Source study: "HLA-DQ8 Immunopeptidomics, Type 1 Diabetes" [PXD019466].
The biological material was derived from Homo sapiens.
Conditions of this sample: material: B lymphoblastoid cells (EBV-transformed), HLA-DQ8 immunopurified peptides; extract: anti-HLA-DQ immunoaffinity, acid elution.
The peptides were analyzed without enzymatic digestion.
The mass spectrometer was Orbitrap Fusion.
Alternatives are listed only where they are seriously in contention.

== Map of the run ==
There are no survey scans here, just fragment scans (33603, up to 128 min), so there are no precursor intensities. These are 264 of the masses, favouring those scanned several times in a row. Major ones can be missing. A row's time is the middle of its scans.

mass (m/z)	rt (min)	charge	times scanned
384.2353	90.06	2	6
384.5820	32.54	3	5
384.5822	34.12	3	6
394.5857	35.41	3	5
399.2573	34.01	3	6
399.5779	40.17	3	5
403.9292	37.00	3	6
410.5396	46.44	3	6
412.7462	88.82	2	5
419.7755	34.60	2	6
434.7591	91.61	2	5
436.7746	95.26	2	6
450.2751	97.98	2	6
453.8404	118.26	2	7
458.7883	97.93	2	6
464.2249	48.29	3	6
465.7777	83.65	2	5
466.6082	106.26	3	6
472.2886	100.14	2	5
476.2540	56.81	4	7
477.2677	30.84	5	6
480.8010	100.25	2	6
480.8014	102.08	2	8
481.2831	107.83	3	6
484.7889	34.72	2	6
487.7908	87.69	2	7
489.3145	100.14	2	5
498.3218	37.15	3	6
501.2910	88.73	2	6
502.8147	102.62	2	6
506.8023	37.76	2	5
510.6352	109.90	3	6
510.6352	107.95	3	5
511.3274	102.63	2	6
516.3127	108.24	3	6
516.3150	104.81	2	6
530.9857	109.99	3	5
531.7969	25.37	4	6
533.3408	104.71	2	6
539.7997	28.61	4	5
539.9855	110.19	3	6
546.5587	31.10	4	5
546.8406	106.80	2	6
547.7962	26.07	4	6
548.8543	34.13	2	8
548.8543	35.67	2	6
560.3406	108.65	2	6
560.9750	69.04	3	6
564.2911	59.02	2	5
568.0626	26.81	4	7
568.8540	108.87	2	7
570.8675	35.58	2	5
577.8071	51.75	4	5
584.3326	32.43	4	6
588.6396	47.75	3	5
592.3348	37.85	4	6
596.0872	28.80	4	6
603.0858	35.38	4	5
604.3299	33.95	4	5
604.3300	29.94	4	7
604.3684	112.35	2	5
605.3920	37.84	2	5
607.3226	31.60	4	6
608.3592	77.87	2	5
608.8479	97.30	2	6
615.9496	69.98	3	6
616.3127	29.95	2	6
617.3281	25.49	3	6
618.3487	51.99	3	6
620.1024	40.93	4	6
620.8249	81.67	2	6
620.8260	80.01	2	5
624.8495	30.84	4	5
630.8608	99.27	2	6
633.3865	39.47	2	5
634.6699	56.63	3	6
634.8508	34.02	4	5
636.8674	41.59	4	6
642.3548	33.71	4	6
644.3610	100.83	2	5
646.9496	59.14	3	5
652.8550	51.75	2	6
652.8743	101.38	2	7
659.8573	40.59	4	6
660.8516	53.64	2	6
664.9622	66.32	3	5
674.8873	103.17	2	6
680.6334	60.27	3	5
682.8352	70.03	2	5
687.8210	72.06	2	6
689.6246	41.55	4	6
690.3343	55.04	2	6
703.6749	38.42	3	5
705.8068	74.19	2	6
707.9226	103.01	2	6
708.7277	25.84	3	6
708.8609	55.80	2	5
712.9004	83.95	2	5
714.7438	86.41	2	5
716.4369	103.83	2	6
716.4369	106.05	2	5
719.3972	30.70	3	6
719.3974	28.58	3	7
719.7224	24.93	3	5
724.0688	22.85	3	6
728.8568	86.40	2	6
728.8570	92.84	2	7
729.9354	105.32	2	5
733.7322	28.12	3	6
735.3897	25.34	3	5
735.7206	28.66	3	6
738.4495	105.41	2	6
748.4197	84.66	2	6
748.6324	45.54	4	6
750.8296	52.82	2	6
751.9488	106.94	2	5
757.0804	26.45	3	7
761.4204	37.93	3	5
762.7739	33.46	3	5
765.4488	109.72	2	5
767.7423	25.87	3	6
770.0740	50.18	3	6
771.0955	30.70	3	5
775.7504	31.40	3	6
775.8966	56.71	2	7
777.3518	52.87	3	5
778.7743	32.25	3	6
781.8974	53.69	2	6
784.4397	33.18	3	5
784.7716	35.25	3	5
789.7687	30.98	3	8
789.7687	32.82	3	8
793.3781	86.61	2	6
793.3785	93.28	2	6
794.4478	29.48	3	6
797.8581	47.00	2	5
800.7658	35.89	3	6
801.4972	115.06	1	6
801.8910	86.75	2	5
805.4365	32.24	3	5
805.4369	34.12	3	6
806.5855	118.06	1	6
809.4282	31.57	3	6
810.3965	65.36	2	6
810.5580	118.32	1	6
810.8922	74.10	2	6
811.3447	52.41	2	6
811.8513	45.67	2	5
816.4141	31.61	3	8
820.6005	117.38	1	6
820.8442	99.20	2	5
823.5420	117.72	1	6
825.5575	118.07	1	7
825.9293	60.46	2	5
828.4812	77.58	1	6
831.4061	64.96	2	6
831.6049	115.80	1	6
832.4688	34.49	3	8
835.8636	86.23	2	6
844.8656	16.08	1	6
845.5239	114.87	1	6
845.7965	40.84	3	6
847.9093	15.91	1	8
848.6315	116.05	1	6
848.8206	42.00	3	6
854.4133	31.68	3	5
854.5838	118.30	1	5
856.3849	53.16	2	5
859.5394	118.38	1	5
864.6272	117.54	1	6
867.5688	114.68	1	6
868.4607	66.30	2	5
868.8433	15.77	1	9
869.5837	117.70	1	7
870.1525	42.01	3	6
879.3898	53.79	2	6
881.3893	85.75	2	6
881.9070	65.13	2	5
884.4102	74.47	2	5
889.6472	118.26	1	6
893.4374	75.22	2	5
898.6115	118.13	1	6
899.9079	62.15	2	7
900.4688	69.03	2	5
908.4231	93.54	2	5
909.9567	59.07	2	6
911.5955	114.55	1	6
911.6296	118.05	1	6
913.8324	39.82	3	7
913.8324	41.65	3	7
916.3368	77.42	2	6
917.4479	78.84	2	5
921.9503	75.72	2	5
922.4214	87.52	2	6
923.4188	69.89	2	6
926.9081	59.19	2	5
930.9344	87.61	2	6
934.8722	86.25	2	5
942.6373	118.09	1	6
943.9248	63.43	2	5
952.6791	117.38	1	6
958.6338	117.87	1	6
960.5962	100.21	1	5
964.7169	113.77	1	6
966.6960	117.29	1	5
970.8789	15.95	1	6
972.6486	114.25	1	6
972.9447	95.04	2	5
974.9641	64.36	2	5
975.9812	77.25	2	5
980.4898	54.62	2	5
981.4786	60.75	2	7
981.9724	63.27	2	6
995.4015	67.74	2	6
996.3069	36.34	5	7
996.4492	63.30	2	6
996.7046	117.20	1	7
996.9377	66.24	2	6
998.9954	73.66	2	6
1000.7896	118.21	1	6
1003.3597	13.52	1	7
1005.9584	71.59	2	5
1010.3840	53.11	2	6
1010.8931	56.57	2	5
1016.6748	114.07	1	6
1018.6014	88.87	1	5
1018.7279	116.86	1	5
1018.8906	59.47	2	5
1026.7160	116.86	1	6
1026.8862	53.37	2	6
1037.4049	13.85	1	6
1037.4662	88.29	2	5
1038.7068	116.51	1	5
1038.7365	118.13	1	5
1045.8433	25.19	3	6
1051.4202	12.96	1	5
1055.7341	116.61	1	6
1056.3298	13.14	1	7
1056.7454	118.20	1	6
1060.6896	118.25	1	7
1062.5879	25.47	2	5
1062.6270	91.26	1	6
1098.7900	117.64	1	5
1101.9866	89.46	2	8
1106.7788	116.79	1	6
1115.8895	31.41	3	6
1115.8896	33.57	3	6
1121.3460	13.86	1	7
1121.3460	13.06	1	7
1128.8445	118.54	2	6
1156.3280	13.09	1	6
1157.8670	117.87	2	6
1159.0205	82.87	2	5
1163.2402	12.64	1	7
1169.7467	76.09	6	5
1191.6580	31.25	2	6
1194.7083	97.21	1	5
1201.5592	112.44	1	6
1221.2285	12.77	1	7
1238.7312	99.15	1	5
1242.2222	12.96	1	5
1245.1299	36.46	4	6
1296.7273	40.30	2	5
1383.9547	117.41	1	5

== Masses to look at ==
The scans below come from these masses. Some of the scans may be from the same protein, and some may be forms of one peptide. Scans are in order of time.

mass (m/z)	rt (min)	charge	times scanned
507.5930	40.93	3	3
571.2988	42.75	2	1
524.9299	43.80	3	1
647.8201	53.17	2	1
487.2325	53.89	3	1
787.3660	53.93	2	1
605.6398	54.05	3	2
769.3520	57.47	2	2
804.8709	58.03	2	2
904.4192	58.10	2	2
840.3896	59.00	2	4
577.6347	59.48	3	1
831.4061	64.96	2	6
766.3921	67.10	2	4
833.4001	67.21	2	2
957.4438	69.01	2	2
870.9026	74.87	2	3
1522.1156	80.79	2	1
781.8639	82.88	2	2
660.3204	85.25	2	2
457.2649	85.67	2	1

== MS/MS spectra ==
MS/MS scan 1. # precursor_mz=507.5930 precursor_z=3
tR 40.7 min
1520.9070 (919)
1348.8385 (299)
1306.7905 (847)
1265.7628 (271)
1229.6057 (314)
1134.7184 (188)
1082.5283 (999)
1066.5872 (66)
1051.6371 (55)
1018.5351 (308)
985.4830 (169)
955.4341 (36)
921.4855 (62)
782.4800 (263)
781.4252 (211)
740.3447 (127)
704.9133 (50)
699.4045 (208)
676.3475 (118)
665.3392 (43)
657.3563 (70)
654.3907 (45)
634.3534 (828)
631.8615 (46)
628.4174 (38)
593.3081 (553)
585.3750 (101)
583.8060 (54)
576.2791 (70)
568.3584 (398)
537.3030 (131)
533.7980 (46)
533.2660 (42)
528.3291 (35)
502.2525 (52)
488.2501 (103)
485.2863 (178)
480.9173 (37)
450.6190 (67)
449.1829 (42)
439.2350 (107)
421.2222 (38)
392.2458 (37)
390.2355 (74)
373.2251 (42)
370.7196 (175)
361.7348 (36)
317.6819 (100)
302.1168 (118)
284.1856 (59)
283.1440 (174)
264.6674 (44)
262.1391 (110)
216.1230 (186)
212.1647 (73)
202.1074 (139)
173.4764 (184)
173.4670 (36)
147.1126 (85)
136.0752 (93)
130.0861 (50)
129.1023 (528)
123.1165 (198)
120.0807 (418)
Sequences that fit:
  KYFPGM(+15.99)FPFKDK, firm, 99%
Source protein: Scavenger receptor class B member 1 (SCARB1, Q8WTV0)
Peak labels:
- y1, 147.1126
- y2, 262.1391
- y3, 390.2355
- y4, 537.3030
- y5, 634.3534
- y5++, 317.6819
- y6, 781.4252
- y8, 985.4830
- y9, 1082.5283
- y10, 1229.6057
- b3, 439.2350
- b5, 593.3081
- b6, 740.3447
- y1-H2O, 129.1023
- y1-NH3, 130.0861
- y8-CH4SO, 921.4855
- y9-CH4SO, 1018.5351
- b3-H2O, 421.2222
- b5-NH3, 576.2791
- b6-CH4SO, 676.3475
- internal PGM(+15.99), 302.1168
- internal PFK, 373.2251
- internal FPGM(+15.99), 449.1829
- internal PFKD, 488.2501
- immonium F, 120.0807
- immonium Y, 136.0752

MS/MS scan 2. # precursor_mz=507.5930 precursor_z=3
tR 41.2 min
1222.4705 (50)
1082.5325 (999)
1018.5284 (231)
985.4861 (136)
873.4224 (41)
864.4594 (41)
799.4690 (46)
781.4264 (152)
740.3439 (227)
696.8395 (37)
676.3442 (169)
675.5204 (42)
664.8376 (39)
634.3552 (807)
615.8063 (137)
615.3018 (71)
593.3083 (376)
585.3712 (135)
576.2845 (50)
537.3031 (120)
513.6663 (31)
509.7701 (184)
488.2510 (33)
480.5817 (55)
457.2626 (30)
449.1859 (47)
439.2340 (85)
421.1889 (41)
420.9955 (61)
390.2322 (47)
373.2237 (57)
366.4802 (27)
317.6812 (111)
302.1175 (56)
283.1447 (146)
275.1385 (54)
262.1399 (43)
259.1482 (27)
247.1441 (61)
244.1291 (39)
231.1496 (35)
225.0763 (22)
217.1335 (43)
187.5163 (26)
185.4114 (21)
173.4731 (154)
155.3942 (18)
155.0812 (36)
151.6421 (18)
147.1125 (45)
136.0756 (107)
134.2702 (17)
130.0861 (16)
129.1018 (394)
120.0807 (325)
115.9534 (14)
Same precursor as scan 1. Recurring here: scan 1's y2, y3, y4, y5, y5++, y6, y8 and y9.
Sequences that fit:
  KYFPGM(+15.99)FPFKDK, firm, 99%
Source protein: Scavenger receptor class B member 1 (SCARB1, Q8WTV0)
Peak labels:
- y1, 147.1125
- y2, 262.1399
- y3, 390.2322
- y4, 537.3031
- y5, 634.3552
- y5++, 317.6812
- y6, 781.4264
- y8, 985.4861
- y9, 1082.5325
- y10++, 615.3018
- y11++, 696.8395
- b3, 439.2340
- b5, 593.3083
- b6, 740.3439
- y1-H2O, 129.1018
- y1-NH3, 130.0861
- y2-H2O, 244.1291
- y7-CH4SO, 864.4594
- y11-CH4SO++, 664.8376
- b2-NH3, 275.1385
- b5-NH3, 576.2845
- b6-CH4SO, 676.3442
- internal PG, 155.0812
- internal PGM(+15.99), 302.1175
- internal PFK, 373.2237
- internal FPGM(+15.99), 449.1859
- internal PFKD, 488.2510
- immonium F, 120.0807
- immonium Y, 136.0756

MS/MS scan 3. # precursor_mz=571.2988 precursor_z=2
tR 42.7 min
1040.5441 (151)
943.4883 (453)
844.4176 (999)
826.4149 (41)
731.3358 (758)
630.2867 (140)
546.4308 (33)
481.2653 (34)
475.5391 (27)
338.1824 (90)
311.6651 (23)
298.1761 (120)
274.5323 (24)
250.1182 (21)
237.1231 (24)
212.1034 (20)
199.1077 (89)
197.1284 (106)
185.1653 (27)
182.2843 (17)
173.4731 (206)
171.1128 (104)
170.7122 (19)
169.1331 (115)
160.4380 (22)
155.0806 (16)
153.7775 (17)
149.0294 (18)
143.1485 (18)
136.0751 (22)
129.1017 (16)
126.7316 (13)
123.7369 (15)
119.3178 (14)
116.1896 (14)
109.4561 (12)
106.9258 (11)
Sequences that fit:
  TPVLGYPSPPGG, good, 90%
Source protein: Sterol regulatory element-binding protein 1 (SREBF1, P36956)
Peak labels:
- y8, 731.3358
- y9, 844.4176
- y10, 943.4883
- y11, 1040.5441
- b2, 199.1077
- b3, 298.1761
- y3-H2O, 212.1034
- y9-H2O, 826.4149
- a2, 171.1128
- internal PG, 155.0806
- internal PV-CO, 169.1331
- internal PV, 197.1284
- immonium Y, 136.0751

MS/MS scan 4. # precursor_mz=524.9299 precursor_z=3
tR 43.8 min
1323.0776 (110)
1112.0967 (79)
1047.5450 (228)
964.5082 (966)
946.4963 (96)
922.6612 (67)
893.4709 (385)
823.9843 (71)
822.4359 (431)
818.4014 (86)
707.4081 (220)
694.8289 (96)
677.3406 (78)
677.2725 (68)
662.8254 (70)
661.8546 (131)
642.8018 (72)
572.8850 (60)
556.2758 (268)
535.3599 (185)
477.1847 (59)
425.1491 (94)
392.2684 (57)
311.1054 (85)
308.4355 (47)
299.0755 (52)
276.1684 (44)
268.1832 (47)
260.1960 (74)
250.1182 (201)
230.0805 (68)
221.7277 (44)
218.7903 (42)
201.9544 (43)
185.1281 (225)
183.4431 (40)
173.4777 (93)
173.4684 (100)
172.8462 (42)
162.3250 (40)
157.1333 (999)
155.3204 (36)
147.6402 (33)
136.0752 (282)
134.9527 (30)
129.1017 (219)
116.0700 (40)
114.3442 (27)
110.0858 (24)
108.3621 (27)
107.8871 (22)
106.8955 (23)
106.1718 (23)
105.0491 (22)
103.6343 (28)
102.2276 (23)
Sequences that fit:
  AINYM(+15.99)AADGDFKIK, firm, 99%
Source protein: Galectin-1 (LGALS1, P09382)
Peak labels:
- y2, 260.1960
- y4, 535.3599
- y4++, 268.1832
- y6, 707.4081
- y7, 822.4359
- y8, 893.4709
- y9, 964.5082
- y10++, 556.2758
- y12++, 694.8289
- b2, 185.1281
- y1-H2O, 129.1017
- y9-H2O, 946.4963
- y10-CH4SO, 1047.5450
- y12-CH4SO++, 662.8254
- a2, 157.1333
- internal FK, 276.1684
- internal YM(+15.99), 311.1054
- internal NYM(+15.99), 425.1491
- immonium Y, 136.0752

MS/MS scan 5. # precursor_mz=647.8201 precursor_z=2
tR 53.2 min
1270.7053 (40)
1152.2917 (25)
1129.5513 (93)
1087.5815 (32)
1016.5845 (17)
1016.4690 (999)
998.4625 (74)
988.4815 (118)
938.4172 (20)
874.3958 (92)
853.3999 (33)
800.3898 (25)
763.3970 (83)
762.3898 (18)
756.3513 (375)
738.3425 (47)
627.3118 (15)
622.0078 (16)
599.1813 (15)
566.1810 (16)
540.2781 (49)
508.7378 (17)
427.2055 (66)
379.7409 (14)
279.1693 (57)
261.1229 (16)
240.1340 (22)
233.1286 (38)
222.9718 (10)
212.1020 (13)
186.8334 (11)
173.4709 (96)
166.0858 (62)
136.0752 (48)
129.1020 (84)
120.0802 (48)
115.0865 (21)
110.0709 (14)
Sequences that fit:
  KGAGPESEPYIF, firm, 99%
Source protein: Neural cell adhesion molecule L1-like protein (CHL1, O00533)
Peak labels:
- y1, 166.0858
- y2, 279.1693
- b6, 540.2781
- b7, 627.3118
- b8, 756.3513
- b9, 853.3999
- b9++, 427.2055
- b10, 1016.4690
- b10++, 508.7378
- b11, 1129.5513
- b3-NH3, 240.1340
- b8-H2O, 738.3425
- b10-H2O, 998.4625
- internal PY-CO, 233.1286
- internal PY, 261.1229
- immonium F, 120.0802
- immonium Y, 136.0752

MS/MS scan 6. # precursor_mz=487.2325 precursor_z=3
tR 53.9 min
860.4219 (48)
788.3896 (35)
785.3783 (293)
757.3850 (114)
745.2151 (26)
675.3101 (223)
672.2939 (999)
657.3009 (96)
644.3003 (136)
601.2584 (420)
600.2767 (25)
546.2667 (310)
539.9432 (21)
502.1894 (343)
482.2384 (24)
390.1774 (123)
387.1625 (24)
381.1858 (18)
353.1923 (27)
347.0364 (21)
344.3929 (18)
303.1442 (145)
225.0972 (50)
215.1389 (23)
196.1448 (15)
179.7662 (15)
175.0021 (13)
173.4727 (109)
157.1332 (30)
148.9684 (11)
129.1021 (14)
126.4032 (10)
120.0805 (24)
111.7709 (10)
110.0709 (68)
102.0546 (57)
Sequences that fit:
  DRDDVALEGVSHF, firm, 99%
Source protein: Ferritin light chain (FTL, P02792)
Peak labels:
- y2, 303.1442
- y3, 390.1774
- y5, 546.2667
- y6, 675.3101
- y7, 788.3896
- b3, 387.1625
- b4, 502.1894
- b5, 601.2584
- b6, 672.2939
- b7, 785.3783
- y6-H2O, 657.3009
- a6, 644.3003
- a7, 757.3850
- internal SH, 225.0972
- internal GVSH, 381.1858
- immonium E, 102.0546
- immonium H, 110.0709
- immonium F, 120.0805

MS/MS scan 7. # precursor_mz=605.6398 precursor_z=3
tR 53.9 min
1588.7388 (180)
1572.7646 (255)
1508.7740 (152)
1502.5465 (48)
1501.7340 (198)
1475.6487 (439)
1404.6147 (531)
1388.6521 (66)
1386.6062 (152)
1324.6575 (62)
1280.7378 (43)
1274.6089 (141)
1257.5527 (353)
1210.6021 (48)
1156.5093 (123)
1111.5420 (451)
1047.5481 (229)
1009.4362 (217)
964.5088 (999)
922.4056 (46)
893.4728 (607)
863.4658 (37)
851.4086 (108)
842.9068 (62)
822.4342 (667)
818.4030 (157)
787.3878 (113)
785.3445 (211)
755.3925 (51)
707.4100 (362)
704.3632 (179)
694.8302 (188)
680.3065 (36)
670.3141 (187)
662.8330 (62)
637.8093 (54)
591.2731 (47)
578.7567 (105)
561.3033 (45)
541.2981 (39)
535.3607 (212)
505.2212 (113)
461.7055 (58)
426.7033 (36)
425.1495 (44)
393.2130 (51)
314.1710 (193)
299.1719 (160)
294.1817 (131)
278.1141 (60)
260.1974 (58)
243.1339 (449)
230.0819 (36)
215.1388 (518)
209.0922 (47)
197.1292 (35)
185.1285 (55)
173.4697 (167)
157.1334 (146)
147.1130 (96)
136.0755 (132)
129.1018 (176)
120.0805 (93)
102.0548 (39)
Compared with scan 4, this peptide measures about 242.13 Da heavier. Shared peaks include scan 4's y2, y4, y6, y7, y8, y9 and y12++.
Sequences that fit:
  LEAINYM(+15.99)AADGDFKIK, firm, 99%
Source protein: Galectin-1 (LGALS1, P09382)
Peak labels:
- y1, 147.1130
- y2, 260.1974
- y4, 535.3607
- y6, 707.4100
- y7, 822.4342
- y8, 893.4728
- y9, 964.5088
- y10, 1111.5420
- y11, 1274.6089
- y11++, 637.8093
- y12, 1388.6521
- y12++, 694.8302
- y13, 1501.7340
- y14, 1572.7646
- b2, 243.1339
- b3, 314.1710
- b5, 541.2981
- b6, 704.3632
- y1-H2O, 129.1018
- y10-CH4SO, 1047.5481
- y12-CH4SO, 1324.6575
- y12-CH4SO++, 662.8330
- y14-CH4SO, 1508.7740
- a2, 215.1388
- internal AI-CO, 157.1334
- internal AI, 185.1285
- internal NY, 278.1141
- internal AIN, 299.1719
- internal NYM(+15.99), 425.1495
- immonium E, 102.0548
- immonium F, 120.0805
- immonium Y, 136.0755

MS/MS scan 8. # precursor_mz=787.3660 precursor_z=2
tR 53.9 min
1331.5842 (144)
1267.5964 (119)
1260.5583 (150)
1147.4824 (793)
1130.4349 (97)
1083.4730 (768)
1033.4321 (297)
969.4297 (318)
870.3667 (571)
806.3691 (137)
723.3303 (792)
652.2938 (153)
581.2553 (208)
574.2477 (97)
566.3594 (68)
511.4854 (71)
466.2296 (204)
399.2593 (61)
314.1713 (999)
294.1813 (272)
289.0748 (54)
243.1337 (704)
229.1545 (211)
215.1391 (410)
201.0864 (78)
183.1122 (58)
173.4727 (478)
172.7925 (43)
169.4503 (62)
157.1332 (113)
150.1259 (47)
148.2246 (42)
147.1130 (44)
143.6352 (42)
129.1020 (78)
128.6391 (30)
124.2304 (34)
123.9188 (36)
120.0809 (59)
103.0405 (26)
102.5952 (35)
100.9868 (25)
Compared with scan 7, this peptide measures about 241.18 Da lighter. Shared peaks include scan 7's b2, b3 and y1. Moved by the same mass: that scan's y4 to 294.1813 (y2 here), y6 to 466.2296 (y4 here), y7 to 581.2553 (y5 here), y8 to 652.2938 (y6 here), y9 to 723.3303 (y7 here).
Sequences that fit:
  LEAINYM(+15.99)AADGDFK, firm, 99%
Source protein: Galectin-1 (LGALS1, P09382)
Peak labels:
- y1, 147.1130
- y2, 294.1813
- y4, 466.2296
- y5, 581.2553
- y6, 652.2938
- y7, 723.3303
- y8, 870.3667
- y9, 1033.4321
- y10, 1147.4824
- y11, 1260.5583
- y12, 1331.5842
- b2, 243.1337
- b3, 314.1713
- y1-H2O, 129.1020
- y8-CH4SO, 806.3691
- y9-CH4SO, 969.4297
- y10-CH4SO, 1083.4730
- y12-CH4SO, 1267.5964
- a2, 215.1391
- internal EA, 201.0864
- immonium F, 120.0809

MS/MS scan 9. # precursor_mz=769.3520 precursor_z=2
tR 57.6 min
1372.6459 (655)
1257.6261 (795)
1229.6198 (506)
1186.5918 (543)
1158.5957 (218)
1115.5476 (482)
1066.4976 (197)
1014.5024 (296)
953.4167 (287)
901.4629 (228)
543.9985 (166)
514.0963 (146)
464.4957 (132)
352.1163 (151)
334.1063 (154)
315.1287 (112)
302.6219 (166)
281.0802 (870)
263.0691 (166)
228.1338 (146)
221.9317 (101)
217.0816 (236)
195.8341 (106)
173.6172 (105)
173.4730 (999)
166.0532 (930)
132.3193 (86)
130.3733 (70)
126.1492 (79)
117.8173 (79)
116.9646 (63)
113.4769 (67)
Sequences that fit:
  LNEDLRSWTAADM(+15.99), firm, 99%
Source protein: HLA class I histocompatibility antigen, A alpha chain (HLA-A, P04439) (or a close relative)
Peak labels:
- y1, 166.0532
- y2, 281.0802
- y3, 352.1163
- y8, 953.4167
- y9, 1066.4976
- b2, 228.1338
- b8, 1014.5024
- b9, 1115.5476
- b10, 1186.5918
- b11, 1257.6261
- b12, 1372.6459
- y2-CH4SO, 217.0816
- y2-H2O, 263.0691
- y3-H2O, 334.1063
- a10, 1158.5957
- a11, 1229.6198

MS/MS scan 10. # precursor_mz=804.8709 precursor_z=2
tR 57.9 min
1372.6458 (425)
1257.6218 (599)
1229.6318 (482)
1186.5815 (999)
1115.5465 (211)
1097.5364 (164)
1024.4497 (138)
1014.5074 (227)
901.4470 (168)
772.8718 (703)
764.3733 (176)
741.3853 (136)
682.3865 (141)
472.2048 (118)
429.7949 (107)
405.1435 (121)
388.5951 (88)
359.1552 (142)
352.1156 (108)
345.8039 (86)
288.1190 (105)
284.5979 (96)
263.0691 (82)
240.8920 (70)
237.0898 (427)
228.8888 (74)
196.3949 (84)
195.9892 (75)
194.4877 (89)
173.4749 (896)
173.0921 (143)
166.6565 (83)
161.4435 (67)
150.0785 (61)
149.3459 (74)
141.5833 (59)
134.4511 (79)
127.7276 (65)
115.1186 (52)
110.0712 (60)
Compared with scan 9, the neutral mass is about 71.04 Da heavier. The peaks in common include that scan's b8, b9, b10, b11 and b12. Moved by the same mass: that scan's y1 to 237.0898 (y2 here), y2 to 352.1156 (y3 here), y8 to 1024.4497 (y9 here).
Sequences that fit:
  LNEDLRSWTAADM(+15.99)A, firm, 99%
Source protein: HLA class I histocompatibility antigen, A alpha chain (HLA-A, P04439) (or a close relative)
Peak labels:
- y2, 237.0898
- y3, 352.1156
- y9, 1024.4497
- b4, 472.2048
- b6, 741.3853
- b8, 1014.5074
- b9, 1115.5465
- b10, 1186.5815
- b11, 1257.6218
- b12, 1372.6458
- y2-CH4SO, 173.0921
- y3-CH4SO, 288.1190
- y4-CH4SO, 359.1552
- y4-H2O, 405.1435
- b9-H2O, 1097.5364
- a11, 1229.6318
- precursor-CH4SO++, 772.8718
- internal DM(+15.99), 263.0691

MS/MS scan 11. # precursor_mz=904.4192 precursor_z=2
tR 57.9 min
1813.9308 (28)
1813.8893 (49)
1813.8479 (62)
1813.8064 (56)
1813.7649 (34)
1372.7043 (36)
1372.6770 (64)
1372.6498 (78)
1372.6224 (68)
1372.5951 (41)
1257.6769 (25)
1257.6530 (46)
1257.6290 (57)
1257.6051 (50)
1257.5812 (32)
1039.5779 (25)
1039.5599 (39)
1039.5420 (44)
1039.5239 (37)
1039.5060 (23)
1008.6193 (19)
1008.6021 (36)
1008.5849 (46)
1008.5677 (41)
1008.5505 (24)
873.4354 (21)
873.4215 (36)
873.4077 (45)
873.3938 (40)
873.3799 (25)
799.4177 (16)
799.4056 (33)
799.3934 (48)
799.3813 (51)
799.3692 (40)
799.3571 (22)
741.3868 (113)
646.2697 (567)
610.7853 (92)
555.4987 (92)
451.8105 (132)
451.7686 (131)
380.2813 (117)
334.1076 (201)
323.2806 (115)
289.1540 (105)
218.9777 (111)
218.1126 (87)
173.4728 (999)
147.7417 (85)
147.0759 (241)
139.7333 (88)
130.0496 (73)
Relative to scan 10, this peptide measures about 199.10 Da heavier. Recurring here: that scan's b6, b11 and b12.
Sequences that fit:
  LNEDLRSWTAADM(+15.99)AAQ, good, 90%
Source protein: HLA class I histocompatibility antigen, A alpha chain (HLA-A, P04439) (or a close relative)
Peak labels:
- y1, 147.0759
- y2, 218.1126
- y3, 289.1540
- b6, 741.3868
- b11, 1257.6290
- b12, 1372.6498
- y1-NH3, 130.0496

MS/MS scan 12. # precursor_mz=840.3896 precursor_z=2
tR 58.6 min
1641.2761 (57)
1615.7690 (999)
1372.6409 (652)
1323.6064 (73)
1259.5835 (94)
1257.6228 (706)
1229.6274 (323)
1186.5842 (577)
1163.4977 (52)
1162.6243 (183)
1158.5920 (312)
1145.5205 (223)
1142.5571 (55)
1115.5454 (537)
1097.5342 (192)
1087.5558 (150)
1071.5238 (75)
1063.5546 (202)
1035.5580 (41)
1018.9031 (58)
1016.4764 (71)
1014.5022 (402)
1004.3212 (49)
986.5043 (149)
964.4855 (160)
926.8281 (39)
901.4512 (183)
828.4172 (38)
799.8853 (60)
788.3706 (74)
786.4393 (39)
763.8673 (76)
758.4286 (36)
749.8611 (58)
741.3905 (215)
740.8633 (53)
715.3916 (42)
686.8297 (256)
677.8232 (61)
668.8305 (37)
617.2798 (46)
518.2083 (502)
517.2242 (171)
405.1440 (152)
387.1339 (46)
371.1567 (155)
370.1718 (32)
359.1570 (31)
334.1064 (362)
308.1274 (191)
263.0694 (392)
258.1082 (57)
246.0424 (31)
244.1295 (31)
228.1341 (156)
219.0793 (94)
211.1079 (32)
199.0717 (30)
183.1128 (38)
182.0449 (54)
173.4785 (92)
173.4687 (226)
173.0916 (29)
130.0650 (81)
Compared with scan 10, the neutral mass is about 71.04 Da heavier. Recurring here: scan 10's b6, b8, b9, b10, b11 and b12. Shifted by that mass: that scan's y2 to 308.1274 (y3 here).
Sequences that fit:
  LNEDLRSWTAADM(+15.99)AA, firm, 99%
Source protein: HLA class I histocompatibility antigen, A alpha chain (HLA-A, P04439) (or a close relative)
Peak labels:
- y3, 308.1274
- y12, 1323.6064
- b2, 228.1341
- b6, 741.3905
- b7, 828.4172
- b8, 1014.5022
- b9, 1115.5454
- b10, 1186.5842
- b11, 1257.6228
- b12, 1372.6409
- b12++, 686.8297
- y3-CH4SO, 244.1295
- y4-CH4SO, 359.1570
- y4-H2O, 405.1440
- b2-NH3, 211.1079
- b9-H2O, 1097.5342
- b12-H2O++, 677.8232
- a8, 986.5043
- a9, 1087.5558
- a10, 1158.5920
- a11, 1229.6274
- internal AAD, 258.1082
- internal ADM(+15.99), 334.1064

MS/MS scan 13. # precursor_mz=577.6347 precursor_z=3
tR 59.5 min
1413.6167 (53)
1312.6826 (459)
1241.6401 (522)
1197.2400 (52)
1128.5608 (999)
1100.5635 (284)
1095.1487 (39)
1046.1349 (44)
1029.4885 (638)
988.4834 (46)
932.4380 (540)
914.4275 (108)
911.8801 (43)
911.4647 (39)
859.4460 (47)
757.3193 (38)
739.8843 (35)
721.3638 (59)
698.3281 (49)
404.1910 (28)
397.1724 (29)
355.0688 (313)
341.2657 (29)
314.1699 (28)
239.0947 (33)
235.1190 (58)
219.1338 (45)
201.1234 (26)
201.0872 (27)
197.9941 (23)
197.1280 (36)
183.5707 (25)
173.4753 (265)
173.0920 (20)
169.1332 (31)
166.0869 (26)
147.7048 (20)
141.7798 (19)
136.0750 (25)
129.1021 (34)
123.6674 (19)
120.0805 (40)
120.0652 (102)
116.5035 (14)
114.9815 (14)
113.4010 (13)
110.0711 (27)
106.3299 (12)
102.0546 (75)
Sequences that fit:
  HPHFLNADPVLAEAVT, firm, 99%
Source protein: Scavenger receptor class B member 1 (SCARB1, Q8WTV0)
Peak labels:
- y1, 120.0652
- y2, 219.1338
- b2, 235.1190
- b8, 932.4380
- b9, 1029.4885
- b10, 1128.5608
- b11, 1241.6401
- b12, 1312.6826
- b13++, 721.3638
- y1-H2O, 102.0546
- y2-H2O, 201.1234
- y14-H2O++, 739.8843
- b8-H2O, 914.4275
- a10, 1100.5635
- internal PV-CO, 169.1332
- internal AE-CO, 173.0920
- internal PV, 197.1280
- internal AE, 201.0872
- internal LAE, 314.1699
- immonium H, 110.0711
- immonium F, 120.0805

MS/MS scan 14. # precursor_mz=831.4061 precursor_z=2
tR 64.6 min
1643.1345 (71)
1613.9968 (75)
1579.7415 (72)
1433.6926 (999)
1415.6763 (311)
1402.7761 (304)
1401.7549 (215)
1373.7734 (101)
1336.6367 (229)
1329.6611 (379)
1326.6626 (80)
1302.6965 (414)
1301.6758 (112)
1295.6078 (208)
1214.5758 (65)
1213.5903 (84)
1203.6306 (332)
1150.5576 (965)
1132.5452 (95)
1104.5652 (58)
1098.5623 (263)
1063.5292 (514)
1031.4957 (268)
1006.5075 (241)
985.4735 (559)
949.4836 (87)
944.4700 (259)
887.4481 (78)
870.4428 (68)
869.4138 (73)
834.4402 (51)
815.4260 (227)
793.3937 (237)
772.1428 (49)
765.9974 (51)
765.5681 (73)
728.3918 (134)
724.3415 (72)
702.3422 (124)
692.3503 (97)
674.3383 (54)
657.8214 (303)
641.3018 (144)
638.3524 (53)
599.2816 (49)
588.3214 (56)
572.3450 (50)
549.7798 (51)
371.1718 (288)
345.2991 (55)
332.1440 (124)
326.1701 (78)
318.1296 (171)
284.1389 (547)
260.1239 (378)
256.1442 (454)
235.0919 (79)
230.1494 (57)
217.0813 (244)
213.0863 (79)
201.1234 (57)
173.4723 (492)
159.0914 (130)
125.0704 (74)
Sequences that fit:
  LDPWSGGGVTKDITDT, firm, 99%
Source protein: Lysosomal Pro-X carboxypeptidase (PRCP, P42785)
Peak labels:
- y2, 235.0919
- y6, 692.3503
- y7, 793.3937
- y9, 949.4836
- y10, 1006.5075
- y11, 1063.5292
- y12, 1150.5576
- y13, 1336.6367
- y14, 1433.6926
- b3, 326.1701
- b5, 599.2816
- b9, 869.4138
- b11, 1098.5623
- b11++, 549.7798
- b12, 1213.5903
- b13, 1326.6626
- y2-H2O, 217.0813
- y3-H2O, 318.1296
- y6-H2O, 674.3383
- y12-H2O, 1132.5452
- y14-H2O, 1415.6763
- a2, 201.1234
- internal DP, 213.0863
- internal TK, 230.1494
- internal PW-CO, 256.1442
- internal PW, 284.1389
- internal PWS, 371.1718
- immonium W, 159.0914

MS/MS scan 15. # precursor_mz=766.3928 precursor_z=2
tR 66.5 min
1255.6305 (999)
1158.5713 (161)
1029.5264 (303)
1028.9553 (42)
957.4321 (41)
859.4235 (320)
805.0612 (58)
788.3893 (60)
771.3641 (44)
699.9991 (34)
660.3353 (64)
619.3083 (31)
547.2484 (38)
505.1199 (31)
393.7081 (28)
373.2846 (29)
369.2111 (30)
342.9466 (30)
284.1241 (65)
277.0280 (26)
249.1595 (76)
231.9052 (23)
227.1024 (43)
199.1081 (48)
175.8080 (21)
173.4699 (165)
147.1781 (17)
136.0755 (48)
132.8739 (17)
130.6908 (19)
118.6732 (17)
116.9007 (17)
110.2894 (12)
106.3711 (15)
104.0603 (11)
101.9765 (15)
Sequences that fit:
  LYPEGLAQLARADD, firm, 99%
Source protein: V-type proton ATPase subunit d 1 (ATP6V0D1, P61421)
Peak labels:
- y5, 547.2484
- y6, 660.3353
- y7, 788.3893
- y8, 859.4235
- y10, 1029.5264
- y11, 1158.5713
- y12, 1255.6305
- y7-NH3, 771.3641
- y12-H2O++, 619.3083
- a2, 249.1595
- internal PE-CO, 199.1081
- internal PE, 227.1024
- internal PEG, 284.1241
- immonium Y, 136.0755

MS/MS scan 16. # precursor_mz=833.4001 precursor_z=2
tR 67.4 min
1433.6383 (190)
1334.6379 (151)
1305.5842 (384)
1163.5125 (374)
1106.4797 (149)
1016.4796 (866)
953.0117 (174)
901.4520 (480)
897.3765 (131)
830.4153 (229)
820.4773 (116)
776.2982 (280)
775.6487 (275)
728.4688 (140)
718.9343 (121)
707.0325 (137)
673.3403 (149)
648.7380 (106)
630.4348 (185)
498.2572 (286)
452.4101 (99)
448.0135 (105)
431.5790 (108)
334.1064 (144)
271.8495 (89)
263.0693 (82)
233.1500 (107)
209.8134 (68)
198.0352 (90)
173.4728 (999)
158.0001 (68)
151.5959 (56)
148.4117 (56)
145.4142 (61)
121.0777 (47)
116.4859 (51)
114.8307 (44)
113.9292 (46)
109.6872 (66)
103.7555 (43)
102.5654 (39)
Sequences that fit:
  DLRSWTAADM(+15.99)AAQIT, good, 90%
Source protein: HLA class I histocompatibility antigen, A alpha chain (HLA-A, P04439) (or a close relative)
Peak labels:
- y2, 233.1500
- b7, 830.4153
- b8, 901.4520
- b9, 1016.4796
- b10, 1163.5125
- b12, 1305.5842
- b13, 1433.6383
- internal ADM(+15.99), 334.1064

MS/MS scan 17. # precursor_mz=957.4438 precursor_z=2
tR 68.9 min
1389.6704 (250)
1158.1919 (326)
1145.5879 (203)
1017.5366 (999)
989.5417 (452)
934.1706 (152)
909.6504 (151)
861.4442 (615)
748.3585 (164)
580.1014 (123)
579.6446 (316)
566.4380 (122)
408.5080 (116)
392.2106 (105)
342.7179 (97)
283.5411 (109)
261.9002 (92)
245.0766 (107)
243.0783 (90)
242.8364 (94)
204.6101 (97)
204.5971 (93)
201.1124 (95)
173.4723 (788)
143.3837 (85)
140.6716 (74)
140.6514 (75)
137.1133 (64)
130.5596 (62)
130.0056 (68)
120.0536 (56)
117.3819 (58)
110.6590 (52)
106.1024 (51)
Sequences that fit:
  YDREALLGVQEDVDEY, good, 90%
Source protein: Reticulocalbin-2 (RCN2, Q14257)
Peak labels:
- b6, 748.3585
- b7, 861.4442
- b9, 1017.5366
- b10, 1145.5879
- b12, 1389.6704
- a9, 989.5417

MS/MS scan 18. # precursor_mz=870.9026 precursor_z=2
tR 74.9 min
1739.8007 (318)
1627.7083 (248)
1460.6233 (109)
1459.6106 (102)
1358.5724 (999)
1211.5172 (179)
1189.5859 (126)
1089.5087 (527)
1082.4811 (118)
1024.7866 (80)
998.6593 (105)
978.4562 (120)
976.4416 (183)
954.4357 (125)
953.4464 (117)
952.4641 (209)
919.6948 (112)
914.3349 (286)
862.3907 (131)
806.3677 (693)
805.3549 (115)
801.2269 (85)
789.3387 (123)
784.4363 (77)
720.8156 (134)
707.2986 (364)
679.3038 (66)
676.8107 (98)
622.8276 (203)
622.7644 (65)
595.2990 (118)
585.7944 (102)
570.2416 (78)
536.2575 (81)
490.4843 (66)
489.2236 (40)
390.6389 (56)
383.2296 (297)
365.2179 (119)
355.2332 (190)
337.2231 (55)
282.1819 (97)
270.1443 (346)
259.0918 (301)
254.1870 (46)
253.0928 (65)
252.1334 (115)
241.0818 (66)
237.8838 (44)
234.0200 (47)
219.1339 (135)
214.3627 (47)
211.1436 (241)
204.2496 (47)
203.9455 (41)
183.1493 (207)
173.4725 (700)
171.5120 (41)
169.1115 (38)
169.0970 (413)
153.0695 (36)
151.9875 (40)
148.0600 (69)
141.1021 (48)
Sequences that fit:
  LPATPDEIDHVFEEE, firm, 99%
Source protein: Protein mono-ADP-ribosyltransferase PARP14 (PARP14, Q460N5)
Peak labels:
- y1, 148.0600
- y6, 789.3387
- y11, 1358.5724
- y12, 1459.6106
- y14, 1627.7083
- b2, 211.1436
- b3, 282.1819
- b4, 383.2296
- b6, 595.2990
- b9, 952.4641
- b10, 1089.5087
- y2-H2O, 259.0918
- y14-H2O++, 805.3549
- b4-H2O, 365.2179
- b10-H2O++, 536.2575
- b11-H2O++, 585.7944
- a2, 183.1493
- a3, 254.1870
- a4, 355.2332
- precursor-NH3++, 862.3907
- internal PAT-H2O, 252.1334
- internal PAT, 270.1443
- internal PDEID, 570.2416
- internal PDEIDH, 707.2986
- y12 13C, 1460.6233

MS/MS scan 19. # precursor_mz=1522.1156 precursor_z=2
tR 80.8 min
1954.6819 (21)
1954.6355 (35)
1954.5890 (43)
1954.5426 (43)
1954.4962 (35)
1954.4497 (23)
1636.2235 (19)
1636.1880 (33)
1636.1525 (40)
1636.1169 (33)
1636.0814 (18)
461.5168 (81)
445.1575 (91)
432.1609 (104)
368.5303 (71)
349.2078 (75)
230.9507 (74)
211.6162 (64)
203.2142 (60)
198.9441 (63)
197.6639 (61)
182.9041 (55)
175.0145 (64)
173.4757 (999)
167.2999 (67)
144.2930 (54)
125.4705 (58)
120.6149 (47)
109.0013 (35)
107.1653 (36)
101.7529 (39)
Sequences that fit: unidentified

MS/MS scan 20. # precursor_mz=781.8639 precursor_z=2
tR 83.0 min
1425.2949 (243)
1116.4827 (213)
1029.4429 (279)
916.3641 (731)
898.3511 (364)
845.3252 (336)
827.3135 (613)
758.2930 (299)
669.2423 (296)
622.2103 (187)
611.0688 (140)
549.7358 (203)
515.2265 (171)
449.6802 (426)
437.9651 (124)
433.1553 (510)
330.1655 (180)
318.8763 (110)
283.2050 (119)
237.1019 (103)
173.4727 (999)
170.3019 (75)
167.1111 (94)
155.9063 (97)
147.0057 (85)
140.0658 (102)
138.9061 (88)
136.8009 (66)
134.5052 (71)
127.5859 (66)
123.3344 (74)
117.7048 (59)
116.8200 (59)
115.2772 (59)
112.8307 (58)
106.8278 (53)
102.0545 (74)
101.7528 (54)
Sequences that fit:
  ENDEQAASAISELVS, good, 90%
Source protein: Ragulator complex protein LAMTOR4 (LAMTOR4, Q0VGL1)
Peak labels:
- b7, 758.2930
- b8, 845.3252
- b9, 916.3641
- b10, 1029.4429
- b11, 1116.4827
- b6-H2O, 669.2423
- b8-H2O, 827.3135
- b9-H2O, 898.3511
- a1, 102.0545
- internal ISE, 330.1655

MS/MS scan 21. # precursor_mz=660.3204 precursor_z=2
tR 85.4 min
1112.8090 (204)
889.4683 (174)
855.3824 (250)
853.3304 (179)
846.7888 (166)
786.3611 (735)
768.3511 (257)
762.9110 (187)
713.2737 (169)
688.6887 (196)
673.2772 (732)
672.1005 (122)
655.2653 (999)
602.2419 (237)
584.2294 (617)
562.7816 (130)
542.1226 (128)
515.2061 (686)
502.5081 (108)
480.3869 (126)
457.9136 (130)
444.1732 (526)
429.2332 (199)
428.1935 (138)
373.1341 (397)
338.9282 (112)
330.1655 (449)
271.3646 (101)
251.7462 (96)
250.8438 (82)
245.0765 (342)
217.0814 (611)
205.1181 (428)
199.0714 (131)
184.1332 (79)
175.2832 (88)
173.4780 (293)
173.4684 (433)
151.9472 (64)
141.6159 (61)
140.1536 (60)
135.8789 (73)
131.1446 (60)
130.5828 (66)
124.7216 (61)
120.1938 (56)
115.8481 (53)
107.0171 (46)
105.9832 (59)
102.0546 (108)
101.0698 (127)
Against scan 20, this peptide measures about 243.09 Da lighter. Moved by the same mass: that scan's b7 to 515.2061 (b5 here), b8 to 602.2419 (b6 here), b9 to 673.2772 (b7 here), b10 to 786.3611 (b8 here).
Sequences that fit:
  DEQAASAISELVS, firm, 99%
Source protein: Ragulator complex protein LAMTOR4 (LAMTOR4, Q0VGL1)
Peak labels:
- y2, 205.1181
- b2, 245.0765
- b3, 373.1341
- b4, 444.1732
- b5, 515.2061
- b6, 602.2419
- b7, 673.2772
- b8, 786.3611
- y4-H2O, 429.2332
- b6-H2O, 584.2294
- b7-H2O, 655.2653
- b8-H2O, 768.3511
- b9-H2O, 855.3824
- a2, 217.0814
- internal ISE, 330.1655
- immonium Q, 101.0698
- immonium E, 102.0546

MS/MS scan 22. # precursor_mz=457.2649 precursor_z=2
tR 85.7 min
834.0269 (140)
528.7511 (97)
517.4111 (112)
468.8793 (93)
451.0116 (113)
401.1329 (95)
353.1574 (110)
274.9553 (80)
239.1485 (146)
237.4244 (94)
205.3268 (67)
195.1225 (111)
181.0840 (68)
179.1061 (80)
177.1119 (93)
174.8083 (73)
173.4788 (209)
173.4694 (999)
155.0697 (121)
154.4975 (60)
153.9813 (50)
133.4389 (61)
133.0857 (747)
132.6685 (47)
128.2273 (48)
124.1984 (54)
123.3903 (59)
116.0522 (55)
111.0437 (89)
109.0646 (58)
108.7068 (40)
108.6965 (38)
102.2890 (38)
Sequences that fit: unknown

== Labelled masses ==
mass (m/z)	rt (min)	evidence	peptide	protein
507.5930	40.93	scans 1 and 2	KYFPGM(+15.99)FPFKDK	SCARB1
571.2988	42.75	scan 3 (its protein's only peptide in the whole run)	TPVLGYPSPPGG	SREBF1 (rests on one peptide)
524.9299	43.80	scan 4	AINYM(+15.99)AADGDFKIK	LGALS1
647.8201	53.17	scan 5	KGAGPESEPYIF	CHL1
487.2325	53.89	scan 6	DRDDVALEGVSHF	FTL
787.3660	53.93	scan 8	LEAINYM(+15.99)AADGDFK	LGALS1
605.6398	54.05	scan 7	LEAINYM(+15.99)AADGDFKIK	LGALS1
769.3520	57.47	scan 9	LNEDLRSWTAADM(+15.99)	HLA-A (or a close relative)
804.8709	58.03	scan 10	LNEDLRSWTAADM(+15.99)A	HLA-A (or a close relative)
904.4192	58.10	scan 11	LNEDLRSWTAADM(+15.99)AAQ	HLA-A (or a close relative)
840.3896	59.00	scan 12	LNEDLRSWTAADM(+15.99)AA	HLA-A (or a close relative)
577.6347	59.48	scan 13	HPHFLNADPVLAEAVT	SCARB1
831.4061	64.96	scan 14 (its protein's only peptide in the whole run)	LDPWSGGGVTKDITDT	PRCP (rests on one peptide)
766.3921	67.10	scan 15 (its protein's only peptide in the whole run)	LYPEGLAQLARADD	ATP6V0D1 (rests on one peptide)
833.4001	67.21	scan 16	DLRSWTAADM(+15.99)AAQIT	HLA-A (or a close relative)
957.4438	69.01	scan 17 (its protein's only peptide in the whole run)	YDREALLGVQEDVDEY	RCN2 (rests on one peptide)
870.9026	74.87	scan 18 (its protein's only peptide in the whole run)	LPATPDEIDHVFEEE	PARP14 (rests on one peptide)
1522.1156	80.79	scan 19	unknown	-
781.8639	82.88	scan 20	ENDEQAASAISELVS	LAMTOR4
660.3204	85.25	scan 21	DEQAASAISELVS	LAMTOR4
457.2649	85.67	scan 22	unknown	-

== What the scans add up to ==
- Scans 1, 2 and 13: 2 peptides of Scavenger receptor class B member 1 (SCARB1, Q8WTV0). These scans cover residues 193-204 and 344-359 of its 552 residues.
- Scans 4, 7 and 8: 3 peptides of Galectin-1 (LGALS1, P09382). These scans cover residues 115-130 of its 135 residues.
- Scans 9, 10, 11, 12 and 16: 5 peptides of HLA class I histocompatibility antigen, A alpha chain (HLA-A, P04439). These scans cover residues 150-167 of its 365 residues. Each could also come from a close relative.
- Scans 20 and 21: 2 peptides of Ragulator complex protein LAMTOR4 (LAMTOR4, Q0VGL1). These scans cover residues 34-48 of its 99 residues.